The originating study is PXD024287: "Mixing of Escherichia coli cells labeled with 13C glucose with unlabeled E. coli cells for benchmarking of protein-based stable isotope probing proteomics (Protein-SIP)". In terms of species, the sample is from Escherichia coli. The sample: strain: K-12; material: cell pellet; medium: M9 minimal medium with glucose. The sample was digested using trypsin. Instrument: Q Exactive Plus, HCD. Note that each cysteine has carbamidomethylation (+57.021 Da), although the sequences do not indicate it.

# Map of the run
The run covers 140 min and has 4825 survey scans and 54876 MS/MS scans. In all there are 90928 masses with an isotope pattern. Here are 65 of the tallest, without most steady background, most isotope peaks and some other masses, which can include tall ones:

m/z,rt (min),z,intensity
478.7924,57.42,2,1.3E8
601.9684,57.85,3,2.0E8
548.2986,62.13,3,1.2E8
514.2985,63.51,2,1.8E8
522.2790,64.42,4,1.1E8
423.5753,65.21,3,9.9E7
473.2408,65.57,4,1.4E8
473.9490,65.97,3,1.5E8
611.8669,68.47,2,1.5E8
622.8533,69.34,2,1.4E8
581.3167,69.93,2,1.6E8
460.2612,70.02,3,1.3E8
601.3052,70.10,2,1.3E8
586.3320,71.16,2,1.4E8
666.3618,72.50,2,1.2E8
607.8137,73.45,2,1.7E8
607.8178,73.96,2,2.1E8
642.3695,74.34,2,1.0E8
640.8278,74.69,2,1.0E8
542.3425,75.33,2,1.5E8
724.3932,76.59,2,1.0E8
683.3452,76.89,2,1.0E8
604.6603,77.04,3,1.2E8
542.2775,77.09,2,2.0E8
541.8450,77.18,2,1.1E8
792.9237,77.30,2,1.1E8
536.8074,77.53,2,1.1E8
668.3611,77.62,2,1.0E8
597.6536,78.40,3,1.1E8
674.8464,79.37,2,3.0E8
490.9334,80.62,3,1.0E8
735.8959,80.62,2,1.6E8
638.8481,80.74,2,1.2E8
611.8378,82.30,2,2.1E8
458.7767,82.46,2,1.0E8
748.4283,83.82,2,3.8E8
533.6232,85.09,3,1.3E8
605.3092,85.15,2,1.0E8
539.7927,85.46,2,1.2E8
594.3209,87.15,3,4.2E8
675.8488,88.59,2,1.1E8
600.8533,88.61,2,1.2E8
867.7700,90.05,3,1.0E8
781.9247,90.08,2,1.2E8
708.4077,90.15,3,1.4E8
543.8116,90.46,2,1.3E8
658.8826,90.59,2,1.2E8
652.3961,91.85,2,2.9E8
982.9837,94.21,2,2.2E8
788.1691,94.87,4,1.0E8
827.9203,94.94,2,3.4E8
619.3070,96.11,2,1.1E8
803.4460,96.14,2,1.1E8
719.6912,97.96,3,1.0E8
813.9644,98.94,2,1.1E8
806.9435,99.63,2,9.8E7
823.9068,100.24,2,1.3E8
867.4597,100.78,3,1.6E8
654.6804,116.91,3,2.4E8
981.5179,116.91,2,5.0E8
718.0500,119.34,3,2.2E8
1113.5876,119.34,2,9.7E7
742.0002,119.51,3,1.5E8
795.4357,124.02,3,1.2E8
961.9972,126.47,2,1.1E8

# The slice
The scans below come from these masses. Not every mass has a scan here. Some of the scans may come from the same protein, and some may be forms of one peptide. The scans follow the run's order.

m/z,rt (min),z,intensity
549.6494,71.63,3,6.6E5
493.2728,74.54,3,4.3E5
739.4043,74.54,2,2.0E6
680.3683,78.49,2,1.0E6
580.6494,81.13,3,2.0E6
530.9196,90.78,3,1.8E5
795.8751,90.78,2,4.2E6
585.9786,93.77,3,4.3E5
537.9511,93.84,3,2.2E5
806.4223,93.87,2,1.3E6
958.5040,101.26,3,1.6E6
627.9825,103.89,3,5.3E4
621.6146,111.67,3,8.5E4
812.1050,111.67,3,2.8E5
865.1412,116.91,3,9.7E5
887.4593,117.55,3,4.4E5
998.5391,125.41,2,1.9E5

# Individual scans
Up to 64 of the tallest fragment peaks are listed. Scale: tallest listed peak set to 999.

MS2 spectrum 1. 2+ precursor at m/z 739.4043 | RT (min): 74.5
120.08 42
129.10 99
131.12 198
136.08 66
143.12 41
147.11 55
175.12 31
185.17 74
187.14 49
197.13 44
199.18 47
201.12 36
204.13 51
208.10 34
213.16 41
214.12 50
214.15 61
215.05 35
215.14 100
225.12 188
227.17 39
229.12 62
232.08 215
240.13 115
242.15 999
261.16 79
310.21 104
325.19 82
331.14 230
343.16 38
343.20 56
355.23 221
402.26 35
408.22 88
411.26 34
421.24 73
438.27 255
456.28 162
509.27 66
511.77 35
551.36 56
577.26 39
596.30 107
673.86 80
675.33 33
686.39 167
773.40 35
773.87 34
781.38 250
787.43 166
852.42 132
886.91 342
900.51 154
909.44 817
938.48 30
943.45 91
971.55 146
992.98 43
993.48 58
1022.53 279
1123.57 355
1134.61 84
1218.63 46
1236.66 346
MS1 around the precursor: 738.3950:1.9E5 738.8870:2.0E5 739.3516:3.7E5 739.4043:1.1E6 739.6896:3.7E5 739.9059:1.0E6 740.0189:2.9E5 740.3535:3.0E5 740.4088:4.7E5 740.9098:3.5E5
Labelled peaks: y1 147.11; y2 204.13; y3 261.16; y4 408.22; y5 509.27; y6 596.30; y8 781.38; y9 852.42; y10 909.44; y11 1022.53; y11^2 511.77; y12 1123.57; y13 1236.66; b2 242.15; b3 355.23; b4 456.28; y1-18 129.10; y14-18^2 673.86; b2-17 225.12; b4-18 438.27; b5-18 551.36; a2 214.15; LT-28 internal 187.14; LT-18 internal 197.13; LT internal 215.14; QLT-18 internal 325.19; QLT internal 343.20; imm(F) 120.08
Match: IQLTIGAGQSTFGGK (99%)
From: Multicopper oxidase CueO (cueO, P36649)

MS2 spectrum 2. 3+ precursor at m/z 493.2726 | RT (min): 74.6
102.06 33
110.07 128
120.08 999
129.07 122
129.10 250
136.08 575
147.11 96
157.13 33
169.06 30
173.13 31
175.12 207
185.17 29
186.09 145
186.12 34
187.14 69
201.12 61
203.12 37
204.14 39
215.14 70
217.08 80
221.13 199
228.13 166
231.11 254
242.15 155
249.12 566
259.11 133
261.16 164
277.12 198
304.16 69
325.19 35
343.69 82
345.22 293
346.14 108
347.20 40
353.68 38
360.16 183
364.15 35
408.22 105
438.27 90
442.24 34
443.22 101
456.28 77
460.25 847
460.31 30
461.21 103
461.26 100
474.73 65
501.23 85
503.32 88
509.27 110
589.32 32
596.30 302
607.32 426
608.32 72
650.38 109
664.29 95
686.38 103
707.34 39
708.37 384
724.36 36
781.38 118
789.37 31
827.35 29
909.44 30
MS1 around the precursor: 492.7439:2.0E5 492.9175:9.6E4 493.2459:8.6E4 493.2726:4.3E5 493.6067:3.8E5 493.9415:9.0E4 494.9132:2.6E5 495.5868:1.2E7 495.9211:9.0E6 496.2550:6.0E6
Same neutral mass as scan 1, in a different charge state and at about the same time. Shared peaks include that scan's y1, y2, y3, y4, y5, y6, y8 and y10.
Labelled peaks: y1 147.11; y2 204.14; y3 261.16; y4 408.22; y5 509.27; y6 596.30; y7 724.36; y8 781.38; y10 909.44; b2 242.15; b4 456.28; y1-18 129.10; y2-18 186.12; y7-17 707.34; y7-18^2 353.68; b4-18 438.27; GAG internal 186.09; imm(F) 120.08
Match: IQLTIGAGQSTFGGK (99%)
From: Multicopper oxidase CueO (cueO, P36649)

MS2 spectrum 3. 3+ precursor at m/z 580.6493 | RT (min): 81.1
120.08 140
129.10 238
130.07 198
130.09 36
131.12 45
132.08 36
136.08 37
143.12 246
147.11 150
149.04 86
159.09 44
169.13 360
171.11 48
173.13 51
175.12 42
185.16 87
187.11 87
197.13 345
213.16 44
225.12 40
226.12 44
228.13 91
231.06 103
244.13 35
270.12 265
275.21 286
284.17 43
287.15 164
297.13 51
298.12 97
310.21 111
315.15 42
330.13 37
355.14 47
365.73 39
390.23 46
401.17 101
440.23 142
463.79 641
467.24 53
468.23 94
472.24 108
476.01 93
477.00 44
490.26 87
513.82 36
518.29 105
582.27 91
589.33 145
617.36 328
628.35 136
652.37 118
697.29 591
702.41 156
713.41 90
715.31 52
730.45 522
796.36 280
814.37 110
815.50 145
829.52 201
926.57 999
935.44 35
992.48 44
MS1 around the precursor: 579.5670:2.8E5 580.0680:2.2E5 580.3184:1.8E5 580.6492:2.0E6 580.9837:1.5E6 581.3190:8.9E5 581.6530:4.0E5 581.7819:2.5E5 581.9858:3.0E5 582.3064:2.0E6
Labelled peaks: y1 147.11; y2 275.21; y3 390.23; y4 518.29; y5 617.36; y6 730.45; y6^2 365.73; y7 829.52; y8 926.57; y8^2 463.79; y11^2 628.35; y13^2 713.41; b2 315.15; b6 715.31; b7 814.37; y1-18 129.10; y1-17 130.09; y3-17^2 187.11; b2-18 297.13; b2-17 298.12; b3-17 355.14; b4-18 467.24; b4-17 468.23; b5-18 582.27; b6-18 697.29; b7-18 796.36; b9-18 992.48; a2 287.15; GI-28 internal 143.12; VP-28 internal 169.13; GI internal 171.11; VI-28 internal 185.16; VP internal 197.13; VI internal 213.16; VQ internal 228.13; DD internal 231.06; DK internal 244.13; PVI internal 310.21; DDV internal 330.13; GIDD internal 401.17; PVIVQD internal 652.37; imm(W) 159.09
Match: QWGIDDVPVIVQDKK (99%)
From: Multicopper oxidase CueO (cueO, P36649)

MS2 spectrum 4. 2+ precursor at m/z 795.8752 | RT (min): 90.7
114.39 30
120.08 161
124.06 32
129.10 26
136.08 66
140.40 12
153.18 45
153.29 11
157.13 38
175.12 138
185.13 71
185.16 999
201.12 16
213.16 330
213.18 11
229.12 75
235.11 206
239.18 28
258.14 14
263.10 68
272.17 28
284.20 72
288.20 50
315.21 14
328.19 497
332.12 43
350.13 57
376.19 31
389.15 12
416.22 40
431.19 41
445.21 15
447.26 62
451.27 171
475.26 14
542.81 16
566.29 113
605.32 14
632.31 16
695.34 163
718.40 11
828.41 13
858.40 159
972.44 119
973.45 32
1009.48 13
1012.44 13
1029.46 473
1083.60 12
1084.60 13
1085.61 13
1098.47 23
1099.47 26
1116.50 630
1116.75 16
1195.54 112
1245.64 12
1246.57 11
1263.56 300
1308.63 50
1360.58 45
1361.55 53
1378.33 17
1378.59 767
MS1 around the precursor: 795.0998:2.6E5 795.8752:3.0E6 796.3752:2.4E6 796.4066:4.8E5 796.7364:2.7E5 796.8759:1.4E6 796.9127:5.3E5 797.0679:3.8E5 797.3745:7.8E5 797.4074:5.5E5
Labelled peaks: y1 175.12; y2 288.20; y3 451.27; y4 566.29; y5 695.34; y6 858.40; y7 972.44; y8 1029.46; y9 1116.50; y10 1263.56; y11 1378.59; b2 213.16; b3 328.19; b4 475.26; y8-17 1012.44; y9-17 1099.47; y11-18 1360.58; a2 185.16; a4 447.26; ID-28 internal 201.12; ID internal 229.12; FS internal 235.11; DF internal 263.10; DFS-18 internal 332.12; DFS internal 350.13; IDF internal 376.19; imm(F) 120.08; imm(Y) 136.08
Match: VIDFSGNYEDYLR (99%)
From: Probable ATP-binding protein YbiT (ybiT, P0A9U5)
Further peaks fit a co-eluting peptide: IAVIGECMIELSEK (2+, m/z 796.41): b2 185.13; b3 284.20; y5 605.32; y6 718.40; y10 1195.54

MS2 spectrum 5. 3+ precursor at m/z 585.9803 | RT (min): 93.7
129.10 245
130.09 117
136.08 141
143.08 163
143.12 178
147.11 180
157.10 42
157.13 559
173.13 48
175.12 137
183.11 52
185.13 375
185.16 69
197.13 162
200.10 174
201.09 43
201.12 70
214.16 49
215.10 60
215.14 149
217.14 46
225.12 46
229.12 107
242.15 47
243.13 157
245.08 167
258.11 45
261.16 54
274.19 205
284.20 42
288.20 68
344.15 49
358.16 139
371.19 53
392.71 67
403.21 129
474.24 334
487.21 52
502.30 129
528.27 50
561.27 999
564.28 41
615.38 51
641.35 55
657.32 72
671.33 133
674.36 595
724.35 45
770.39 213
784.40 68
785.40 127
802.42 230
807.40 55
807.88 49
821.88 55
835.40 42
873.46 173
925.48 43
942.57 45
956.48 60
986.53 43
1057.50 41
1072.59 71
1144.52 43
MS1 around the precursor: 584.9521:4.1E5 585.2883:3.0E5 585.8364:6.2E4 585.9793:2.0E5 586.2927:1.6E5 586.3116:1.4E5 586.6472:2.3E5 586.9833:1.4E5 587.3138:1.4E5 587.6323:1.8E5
Labelled peaks: y1 175.12; y3 403.21; y4 474.24; y5 561.27; y6 674.36; y7 802.42; y8 873.46; y9 986.53; b2 185.13; b3 284.20; b5 528.27; b6 641.35; b7 770.39; y6-17 657.32; y7-18 784.40; y7-17 785.40; y7-18^2 392.71; a2 157.13; LS-28 internal 173.13; LS-18 internal 183.11; AQ internal 200.10; LS internal 201.12; QL-28 internal 214.16; VD internal 215.10; EL-28 internal 215.14; EL-18 internal 225.12; QL internal 242.15; EL internal 243.13; DE internal 245.08; VDE internal 344.15; DEL internal 358.16; DELE internal 487.21
Match: ALVDELELAQLSANNR (99%)
From: Miniconductance mechanosensitive channel MscM (mscM, P39285)

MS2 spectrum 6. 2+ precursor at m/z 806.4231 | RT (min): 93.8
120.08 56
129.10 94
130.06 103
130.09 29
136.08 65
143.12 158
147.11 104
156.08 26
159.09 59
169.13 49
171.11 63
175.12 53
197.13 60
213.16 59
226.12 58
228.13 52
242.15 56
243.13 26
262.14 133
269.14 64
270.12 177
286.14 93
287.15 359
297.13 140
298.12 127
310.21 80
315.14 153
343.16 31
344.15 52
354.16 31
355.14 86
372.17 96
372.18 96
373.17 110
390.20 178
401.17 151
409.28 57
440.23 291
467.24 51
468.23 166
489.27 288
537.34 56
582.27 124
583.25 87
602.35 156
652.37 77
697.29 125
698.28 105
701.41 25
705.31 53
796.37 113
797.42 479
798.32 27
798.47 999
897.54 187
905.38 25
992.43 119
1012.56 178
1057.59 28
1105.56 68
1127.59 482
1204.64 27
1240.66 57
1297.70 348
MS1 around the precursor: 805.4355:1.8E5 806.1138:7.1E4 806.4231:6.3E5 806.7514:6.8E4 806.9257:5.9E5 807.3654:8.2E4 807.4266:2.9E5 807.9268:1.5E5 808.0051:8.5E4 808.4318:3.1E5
Relative to scan 3, the neutral mass is about 128.09 Da lighter. The peaks in common include that scan's b2 and y1. Moved by the same mass: that scan's y3 to 262.14 (y2 here), y4 to 390.20 (y3 here), y5 to 489.27 (y4 here), y6 to 602.35 (y5 here), y7 to 701.41 (y6 here).
Labelled peaks: y1 147.11; y2 262.14; y3 390.20; y4 489.27; y5 602.35; y6 701.41; y7 798.47; y8 897.54; y9 1012.56; y10 1127.59; y12 1297.70; b2 315.14; y1-18 129.10; y1-17 130.09; y3-17 373.17; b2-18 297.13; b2-17 298.12; b3-18 354.16; b3-17 355.14; b4-18 467.24; b4-17 468.23; b5-18 582.27; b5-17 583.25; b6-18 697.29; b6-17 698.28; b7-18 796.37; b10-18 1105.56; b11-18 1204.64; a2 287.15; prec-18^2 797.42; GI-28 internal 143.12; VP-28 internal 169.13; GI internal 171.11; VP internal 197.13; VI internal 213.16; VQ internal 228.13; GID internal 286.14; PVI internal 310.21; VQD internal 343.16; IDD internal 344.15; GIDD internal 401.17; VPVI internal 409.28; PVIVQ internal 537.34; PVIVQD internal 652.37; imm(W) 159.09
Match: QWGIDDVPVIVQDK (99%)
From: Multicopper oxidase CueO (cueO, P36649)

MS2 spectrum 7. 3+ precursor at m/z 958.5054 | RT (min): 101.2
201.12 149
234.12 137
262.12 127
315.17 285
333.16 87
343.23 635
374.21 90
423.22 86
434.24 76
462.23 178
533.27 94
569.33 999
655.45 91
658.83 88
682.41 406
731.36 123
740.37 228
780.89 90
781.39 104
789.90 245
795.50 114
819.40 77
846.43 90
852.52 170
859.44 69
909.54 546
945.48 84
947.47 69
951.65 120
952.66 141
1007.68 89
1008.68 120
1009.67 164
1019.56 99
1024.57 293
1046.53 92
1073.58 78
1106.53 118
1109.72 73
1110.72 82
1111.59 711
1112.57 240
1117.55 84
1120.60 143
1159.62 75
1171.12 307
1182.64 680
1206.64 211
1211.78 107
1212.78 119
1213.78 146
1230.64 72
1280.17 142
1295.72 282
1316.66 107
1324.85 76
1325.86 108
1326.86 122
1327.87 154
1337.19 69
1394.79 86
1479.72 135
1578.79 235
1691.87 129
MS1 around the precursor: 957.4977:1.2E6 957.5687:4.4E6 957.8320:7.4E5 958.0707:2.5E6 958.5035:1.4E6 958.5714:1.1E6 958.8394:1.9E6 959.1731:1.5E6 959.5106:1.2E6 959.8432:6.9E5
Labelled peaks: y3 343.23; y5 569.33; y6 682.41; y7 795.50; y8 852.52; y9 909.54; y10 1024.57; y12 1182.64; y13 1295.72; y14 1394.79; y19^2 1019.56; y21^2 1120.60; y22^2 1171.12; y23^2 1206.64; y24^2 1280.17; y25^2 1337.19; b2 201.12; b3 315.17; b4 462.23; b5 533.27; b10 1106.53; b12 1316.66; b12^2 658.83; b13 1479.72; b13^2 740.37; b14 1578.79; b14^2 789.90; b15 1691.87; b13-18^2 731.36; b14-18^2 780.89; b14-17^2 781.39; a4 434.24; NF-28 internal 234.12; NF internal 262.12; NFA internal 333.16; PLY internal 374.21; PEPV internal 423.22
Match: SLNFATSDNRPLYVIASDGGLLPEPVK (99%)
From: Multicopper oxidase CueO (cueO, P36649)

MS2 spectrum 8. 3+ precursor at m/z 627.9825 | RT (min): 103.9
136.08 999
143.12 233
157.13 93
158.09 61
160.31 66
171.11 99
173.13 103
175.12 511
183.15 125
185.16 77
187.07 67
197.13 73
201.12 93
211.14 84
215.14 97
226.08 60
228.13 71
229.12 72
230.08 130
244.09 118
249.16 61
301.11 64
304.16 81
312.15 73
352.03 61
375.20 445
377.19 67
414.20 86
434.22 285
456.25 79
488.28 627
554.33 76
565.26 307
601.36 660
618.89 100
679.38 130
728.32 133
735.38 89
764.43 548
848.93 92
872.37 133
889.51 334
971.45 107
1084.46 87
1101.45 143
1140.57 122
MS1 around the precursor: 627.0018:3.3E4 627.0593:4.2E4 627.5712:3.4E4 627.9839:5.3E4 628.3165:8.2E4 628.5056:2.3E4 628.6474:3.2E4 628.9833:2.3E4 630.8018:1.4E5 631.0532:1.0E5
Labelled peaks: y1 175.12; y2 304.16; y3 375.20; y4 488.28; y5 601.36; y6 764.43; y7^2 456.25; y9 1140.57; b2 244.09; b3 301.11; b4 414.20; b9 971.45; y1-17 158.09; b2-18 226.08; GL-28 internal 143.12; GL internal 171.11; EG internal 187.07; TL-18 internal 197.13; TL internal 215.14; LN internal 228.13; ND internal 230.08; imm(Y) 136.08
Match: NEGLNTLNDFYLLAER (99%)
From: Lipopolysaccharide core heptose(II) kinase WaaY (waaY, P27240)

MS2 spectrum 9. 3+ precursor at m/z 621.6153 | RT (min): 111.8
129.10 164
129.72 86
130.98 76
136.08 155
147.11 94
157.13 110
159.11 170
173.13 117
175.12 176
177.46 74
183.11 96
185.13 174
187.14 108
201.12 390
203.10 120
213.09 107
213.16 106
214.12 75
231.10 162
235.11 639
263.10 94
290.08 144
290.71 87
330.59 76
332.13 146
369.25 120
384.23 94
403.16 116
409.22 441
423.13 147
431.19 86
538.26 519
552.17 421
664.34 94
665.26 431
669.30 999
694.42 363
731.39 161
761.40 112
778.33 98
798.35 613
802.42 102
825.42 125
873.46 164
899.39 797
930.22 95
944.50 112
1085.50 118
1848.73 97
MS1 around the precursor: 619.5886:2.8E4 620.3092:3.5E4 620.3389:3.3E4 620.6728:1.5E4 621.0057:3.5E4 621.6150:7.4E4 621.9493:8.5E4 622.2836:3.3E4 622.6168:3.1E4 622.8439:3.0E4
Labelled peaks: y1 175.12; y3 409.22; y4 538.26; y5 669.30; y6 798.35; y7 899.39; y9 1085.50; b2 263.10; b3 423.13; b4 552.17; b5 665.26; a2 235.11; IS-28 internal 173.13; IS-18 internal 183.11; IS internal 201.12; TE-28 internal 203.10; TE-18 internal 213.09; TE internal 231.10; CE internal 290.08; MEA internal 332.13; CEL internal 403.16; imm(Y) 136.08
Match: DFCELISVTEMEAYR (99%)
From: Protein TraJ (traJ, P06626)

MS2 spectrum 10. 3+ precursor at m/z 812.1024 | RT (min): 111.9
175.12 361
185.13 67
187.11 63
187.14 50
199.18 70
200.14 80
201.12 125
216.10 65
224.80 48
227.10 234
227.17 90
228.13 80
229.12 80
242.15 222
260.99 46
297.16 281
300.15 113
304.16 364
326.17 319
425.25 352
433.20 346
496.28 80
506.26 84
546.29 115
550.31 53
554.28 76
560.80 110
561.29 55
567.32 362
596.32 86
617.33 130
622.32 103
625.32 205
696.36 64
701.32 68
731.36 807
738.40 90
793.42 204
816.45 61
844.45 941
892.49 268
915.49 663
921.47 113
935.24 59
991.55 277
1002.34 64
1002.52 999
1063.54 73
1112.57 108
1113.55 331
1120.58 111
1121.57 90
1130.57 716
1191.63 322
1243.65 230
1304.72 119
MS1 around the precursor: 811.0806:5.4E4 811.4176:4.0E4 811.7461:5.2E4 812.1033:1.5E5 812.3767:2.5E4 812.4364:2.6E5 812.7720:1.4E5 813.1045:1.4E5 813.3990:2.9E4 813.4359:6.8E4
Labelled peaks: y1 175.12; y2 304.16; y3 433.20; y4 546.29; y5 617.33; y6 731.36; y7 844.45; y8 915.49; y9 1002.52; y10 1130.57; y11 1243.65; b6 567.32; b8 793.42; b9 892.49; b10 991.55; b10^2 496.28; b11^2 560.80; b12 1191.63; b12^2 596.32; b13 1304.72; y10-18 1112.57; y10-17 1113.55; b6-17 550.31; AL internal 185.13; AK internal 200.14; EV-28 internal 201.12; QS internal 216.10; PE internal 227.10; LN internal 228.13; EV internal 229.12; LQ internal 242.15; PAQ internal 297.16; VEA internal 300.15; PEV internal 326.17; PEVVE internal 554.28; PAQPEV internal 622.32; PEVVEA internal 625.32
Match: AAKPAQPEVVEALQSALNALEER (99%)
From: Miniconductance mechanosensitive channel MscM (mscM, P39285)

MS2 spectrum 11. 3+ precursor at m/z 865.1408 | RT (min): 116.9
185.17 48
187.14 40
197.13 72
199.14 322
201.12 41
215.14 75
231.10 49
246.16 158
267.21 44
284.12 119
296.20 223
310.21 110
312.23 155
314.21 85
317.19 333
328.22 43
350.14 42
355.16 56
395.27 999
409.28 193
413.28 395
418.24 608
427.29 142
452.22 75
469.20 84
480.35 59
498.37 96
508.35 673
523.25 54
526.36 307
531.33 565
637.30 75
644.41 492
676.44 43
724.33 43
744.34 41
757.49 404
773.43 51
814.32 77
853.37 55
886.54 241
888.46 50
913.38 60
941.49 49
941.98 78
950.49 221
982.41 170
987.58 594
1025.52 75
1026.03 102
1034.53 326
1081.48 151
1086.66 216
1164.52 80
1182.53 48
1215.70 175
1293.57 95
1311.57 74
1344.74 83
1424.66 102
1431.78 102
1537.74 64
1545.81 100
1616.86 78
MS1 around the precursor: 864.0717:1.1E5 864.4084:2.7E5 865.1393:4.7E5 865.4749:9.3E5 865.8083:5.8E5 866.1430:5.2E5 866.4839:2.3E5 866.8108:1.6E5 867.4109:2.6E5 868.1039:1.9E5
Labelled peaks: y2 246.16; y3 317.19; y4 418.24; y5 531.33; y6 644.41; y7 757.49; y8 886.54; y9 987.58; y10 1086.66; y11 1215.70; y12 1344.74; y13 1431.78; y14 1545.81; y15 1616.86; y18^2 950.49; y20^2 1034.53; b2 199.14; b3 312.23; b4 413.28; b5 526.36; y18-18^2 941.49; y18-17^2 941.98; y20-18^2 1025.52; y20-17^2 1026.03; b4-18 395.27; b5-18 508.35; b7-18 676.44; a5 498.37; LT-28 internal 187.14; LT-18 internal 197.13; VT internal 201.12; LT internal 215.14; TE internal 231.10; PAD internal 284.12; VLT-18 internal 296.20; LTI-18 internal 310.21; VLT internal 314.21; LTI internal 328.22; APAD internal 355.16; VLTI internal 427.29; PADAN internal 469.20; PAPADA internal 523.25
Match: VVLTIPAPADANSEEVTEILLTAAR (99%)
From: Miniconductance mechanosensitive channel MscM (mscM, P39285)

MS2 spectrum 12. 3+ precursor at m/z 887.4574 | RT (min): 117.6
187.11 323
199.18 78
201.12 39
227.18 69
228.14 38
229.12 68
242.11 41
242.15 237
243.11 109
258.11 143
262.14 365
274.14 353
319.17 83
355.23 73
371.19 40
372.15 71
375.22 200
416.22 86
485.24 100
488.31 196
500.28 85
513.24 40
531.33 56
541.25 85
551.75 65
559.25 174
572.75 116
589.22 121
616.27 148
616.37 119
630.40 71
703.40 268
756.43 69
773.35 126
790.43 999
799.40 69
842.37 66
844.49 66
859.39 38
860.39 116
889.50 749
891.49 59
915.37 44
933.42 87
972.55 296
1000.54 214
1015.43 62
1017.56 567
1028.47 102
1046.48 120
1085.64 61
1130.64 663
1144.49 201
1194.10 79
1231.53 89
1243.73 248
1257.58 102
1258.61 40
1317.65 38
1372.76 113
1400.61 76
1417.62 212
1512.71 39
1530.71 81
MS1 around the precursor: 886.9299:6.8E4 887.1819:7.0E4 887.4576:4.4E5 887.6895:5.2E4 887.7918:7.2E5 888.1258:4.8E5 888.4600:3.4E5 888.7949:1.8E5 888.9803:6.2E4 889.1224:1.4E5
Labelled peaks: y2 262.14; y3 375.22; y4 488.31; y5 616.37; y6 703.40; y7 790.43; y8 889.50; y9 1017.56; y10 1130.64; y11 1243.73; y12 1372.76; y22^2 1194.10; b2 187.11; b3 274.14; b4 371.19; b6 559.25; b11 1046.48; b14 1417.62; b15 1530.71; y9-17 1000.54; y9-18^2 500.28; y16-17^2 891.49; b6-18 541.25; b10-18 915.37; b11-18 1028.47; b14-17 1400.61; b15-18 1512.71; IL-28 internal 199.18; LD-28 internal 201.12; IL internal 227.18; LN internal 228.14; LD internal 229.12; SPG internal 242.11; LQ internal 242.15; NQ internal 243.11; QE internal 258.11; ILQ internal 355.23; NQE internal 372.15; SSQL internal 416.22; LNQE internal 485.24
Match: SVSPGMSTDALNQEILQVSSQLLDK (99%)
From: Miniconductance mechanosensitive channel MscM (mscM, P39285)
Further peaks fit a co-eluting peptide: FGSVRDEVNELAEELGADVVVIGSR (3+, m/z 887.46): y3 319.17; y5 531.33; y8 844.49; y10 972.55; y11 1085.64; b12 1317.65

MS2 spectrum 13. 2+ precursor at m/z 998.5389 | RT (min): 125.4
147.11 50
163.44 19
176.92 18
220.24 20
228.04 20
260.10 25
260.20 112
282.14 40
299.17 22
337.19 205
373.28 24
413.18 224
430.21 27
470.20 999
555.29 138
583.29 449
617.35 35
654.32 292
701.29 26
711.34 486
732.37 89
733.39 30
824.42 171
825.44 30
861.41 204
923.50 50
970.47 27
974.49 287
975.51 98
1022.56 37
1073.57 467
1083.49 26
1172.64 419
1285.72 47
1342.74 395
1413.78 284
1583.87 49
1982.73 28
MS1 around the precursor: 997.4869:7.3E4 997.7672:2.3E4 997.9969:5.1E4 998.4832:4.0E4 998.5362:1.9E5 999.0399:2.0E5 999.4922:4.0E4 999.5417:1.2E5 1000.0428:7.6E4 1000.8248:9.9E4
Labelled peaks: y1 147.11; y2 260.20; y3 373.28; y5 617.35; y6 732.37; y7 861.41; y8 974.49; y9 1073.57; y10 1172.64; y11 1285.72; y12 1342.74; y13 1413.78; y15 1583.87; b3 282.14; b4 413.18; b5 470.20; b6 583.29; b7 654.32; b8 711.34; b9 824.42; b10 923.50; b11 1022.56; a6 555.29; AMG internal 260.10; GLAG internal 299.17
Match: (pyro)-QVAMGLAGLVVIEDDEILK (99%)
From: Multicopper oxidase CueO (cueO, P36649)

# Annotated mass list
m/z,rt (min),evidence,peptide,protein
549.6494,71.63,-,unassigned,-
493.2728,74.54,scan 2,IQLTIGAGQSTFGGK,cueO
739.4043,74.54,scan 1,IQLTIGAGQSTFGGK,cueO
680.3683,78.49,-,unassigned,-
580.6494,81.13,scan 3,QWGIDDVPVIVQDKK,cueO
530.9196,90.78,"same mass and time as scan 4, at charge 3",VIDFSGNYEDYLR,ybiT
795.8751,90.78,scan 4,VIDFSGNYEDYLR,ybiT
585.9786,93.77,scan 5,ALVDELELAQLSANNR,mscM
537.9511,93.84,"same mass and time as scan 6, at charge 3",QWGIDDVPVIVQDK,cueO
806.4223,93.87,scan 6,QWGIDDVPVIVQDK,cueO
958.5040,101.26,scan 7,SLNFATSDNRPLYVIASDGGLLPEPVK,cueO
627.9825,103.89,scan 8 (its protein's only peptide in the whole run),NEGLNTLNDFYLLAER,waaY (rests on one peptide)
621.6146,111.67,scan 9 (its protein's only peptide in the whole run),DFCELISVTEMEAYR,traJ (rests on one peptide)
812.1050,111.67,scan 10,AAKPAQPEVVEALQSALNALEER,mscM
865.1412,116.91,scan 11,VVLTIPAPADANSEEVTEILLTAAR,mscM
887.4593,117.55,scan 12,SVSPGMSTDALNQEILQVSSQLLDK,mscM
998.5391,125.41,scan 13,(pyro)-QVAMGLAGLVVIEDDEILK,cueO

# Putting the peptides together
- Scans 1, 2, 3, 6, 7 and 13: 5 peptides of Multicopper oxidase CueO (cueO, P36649). These scans cover residues 48-62, 151-169, 175-189 and 243-269 of its 516 residues.
- Scans 5, 10, 11 and 12: 4 peptides of Miniconductance mechanosensitive channel MscM (mscM, P39285). These scans cover residues 37-59, 96-120, 185-200 and 991-1015 of its 1107 residues.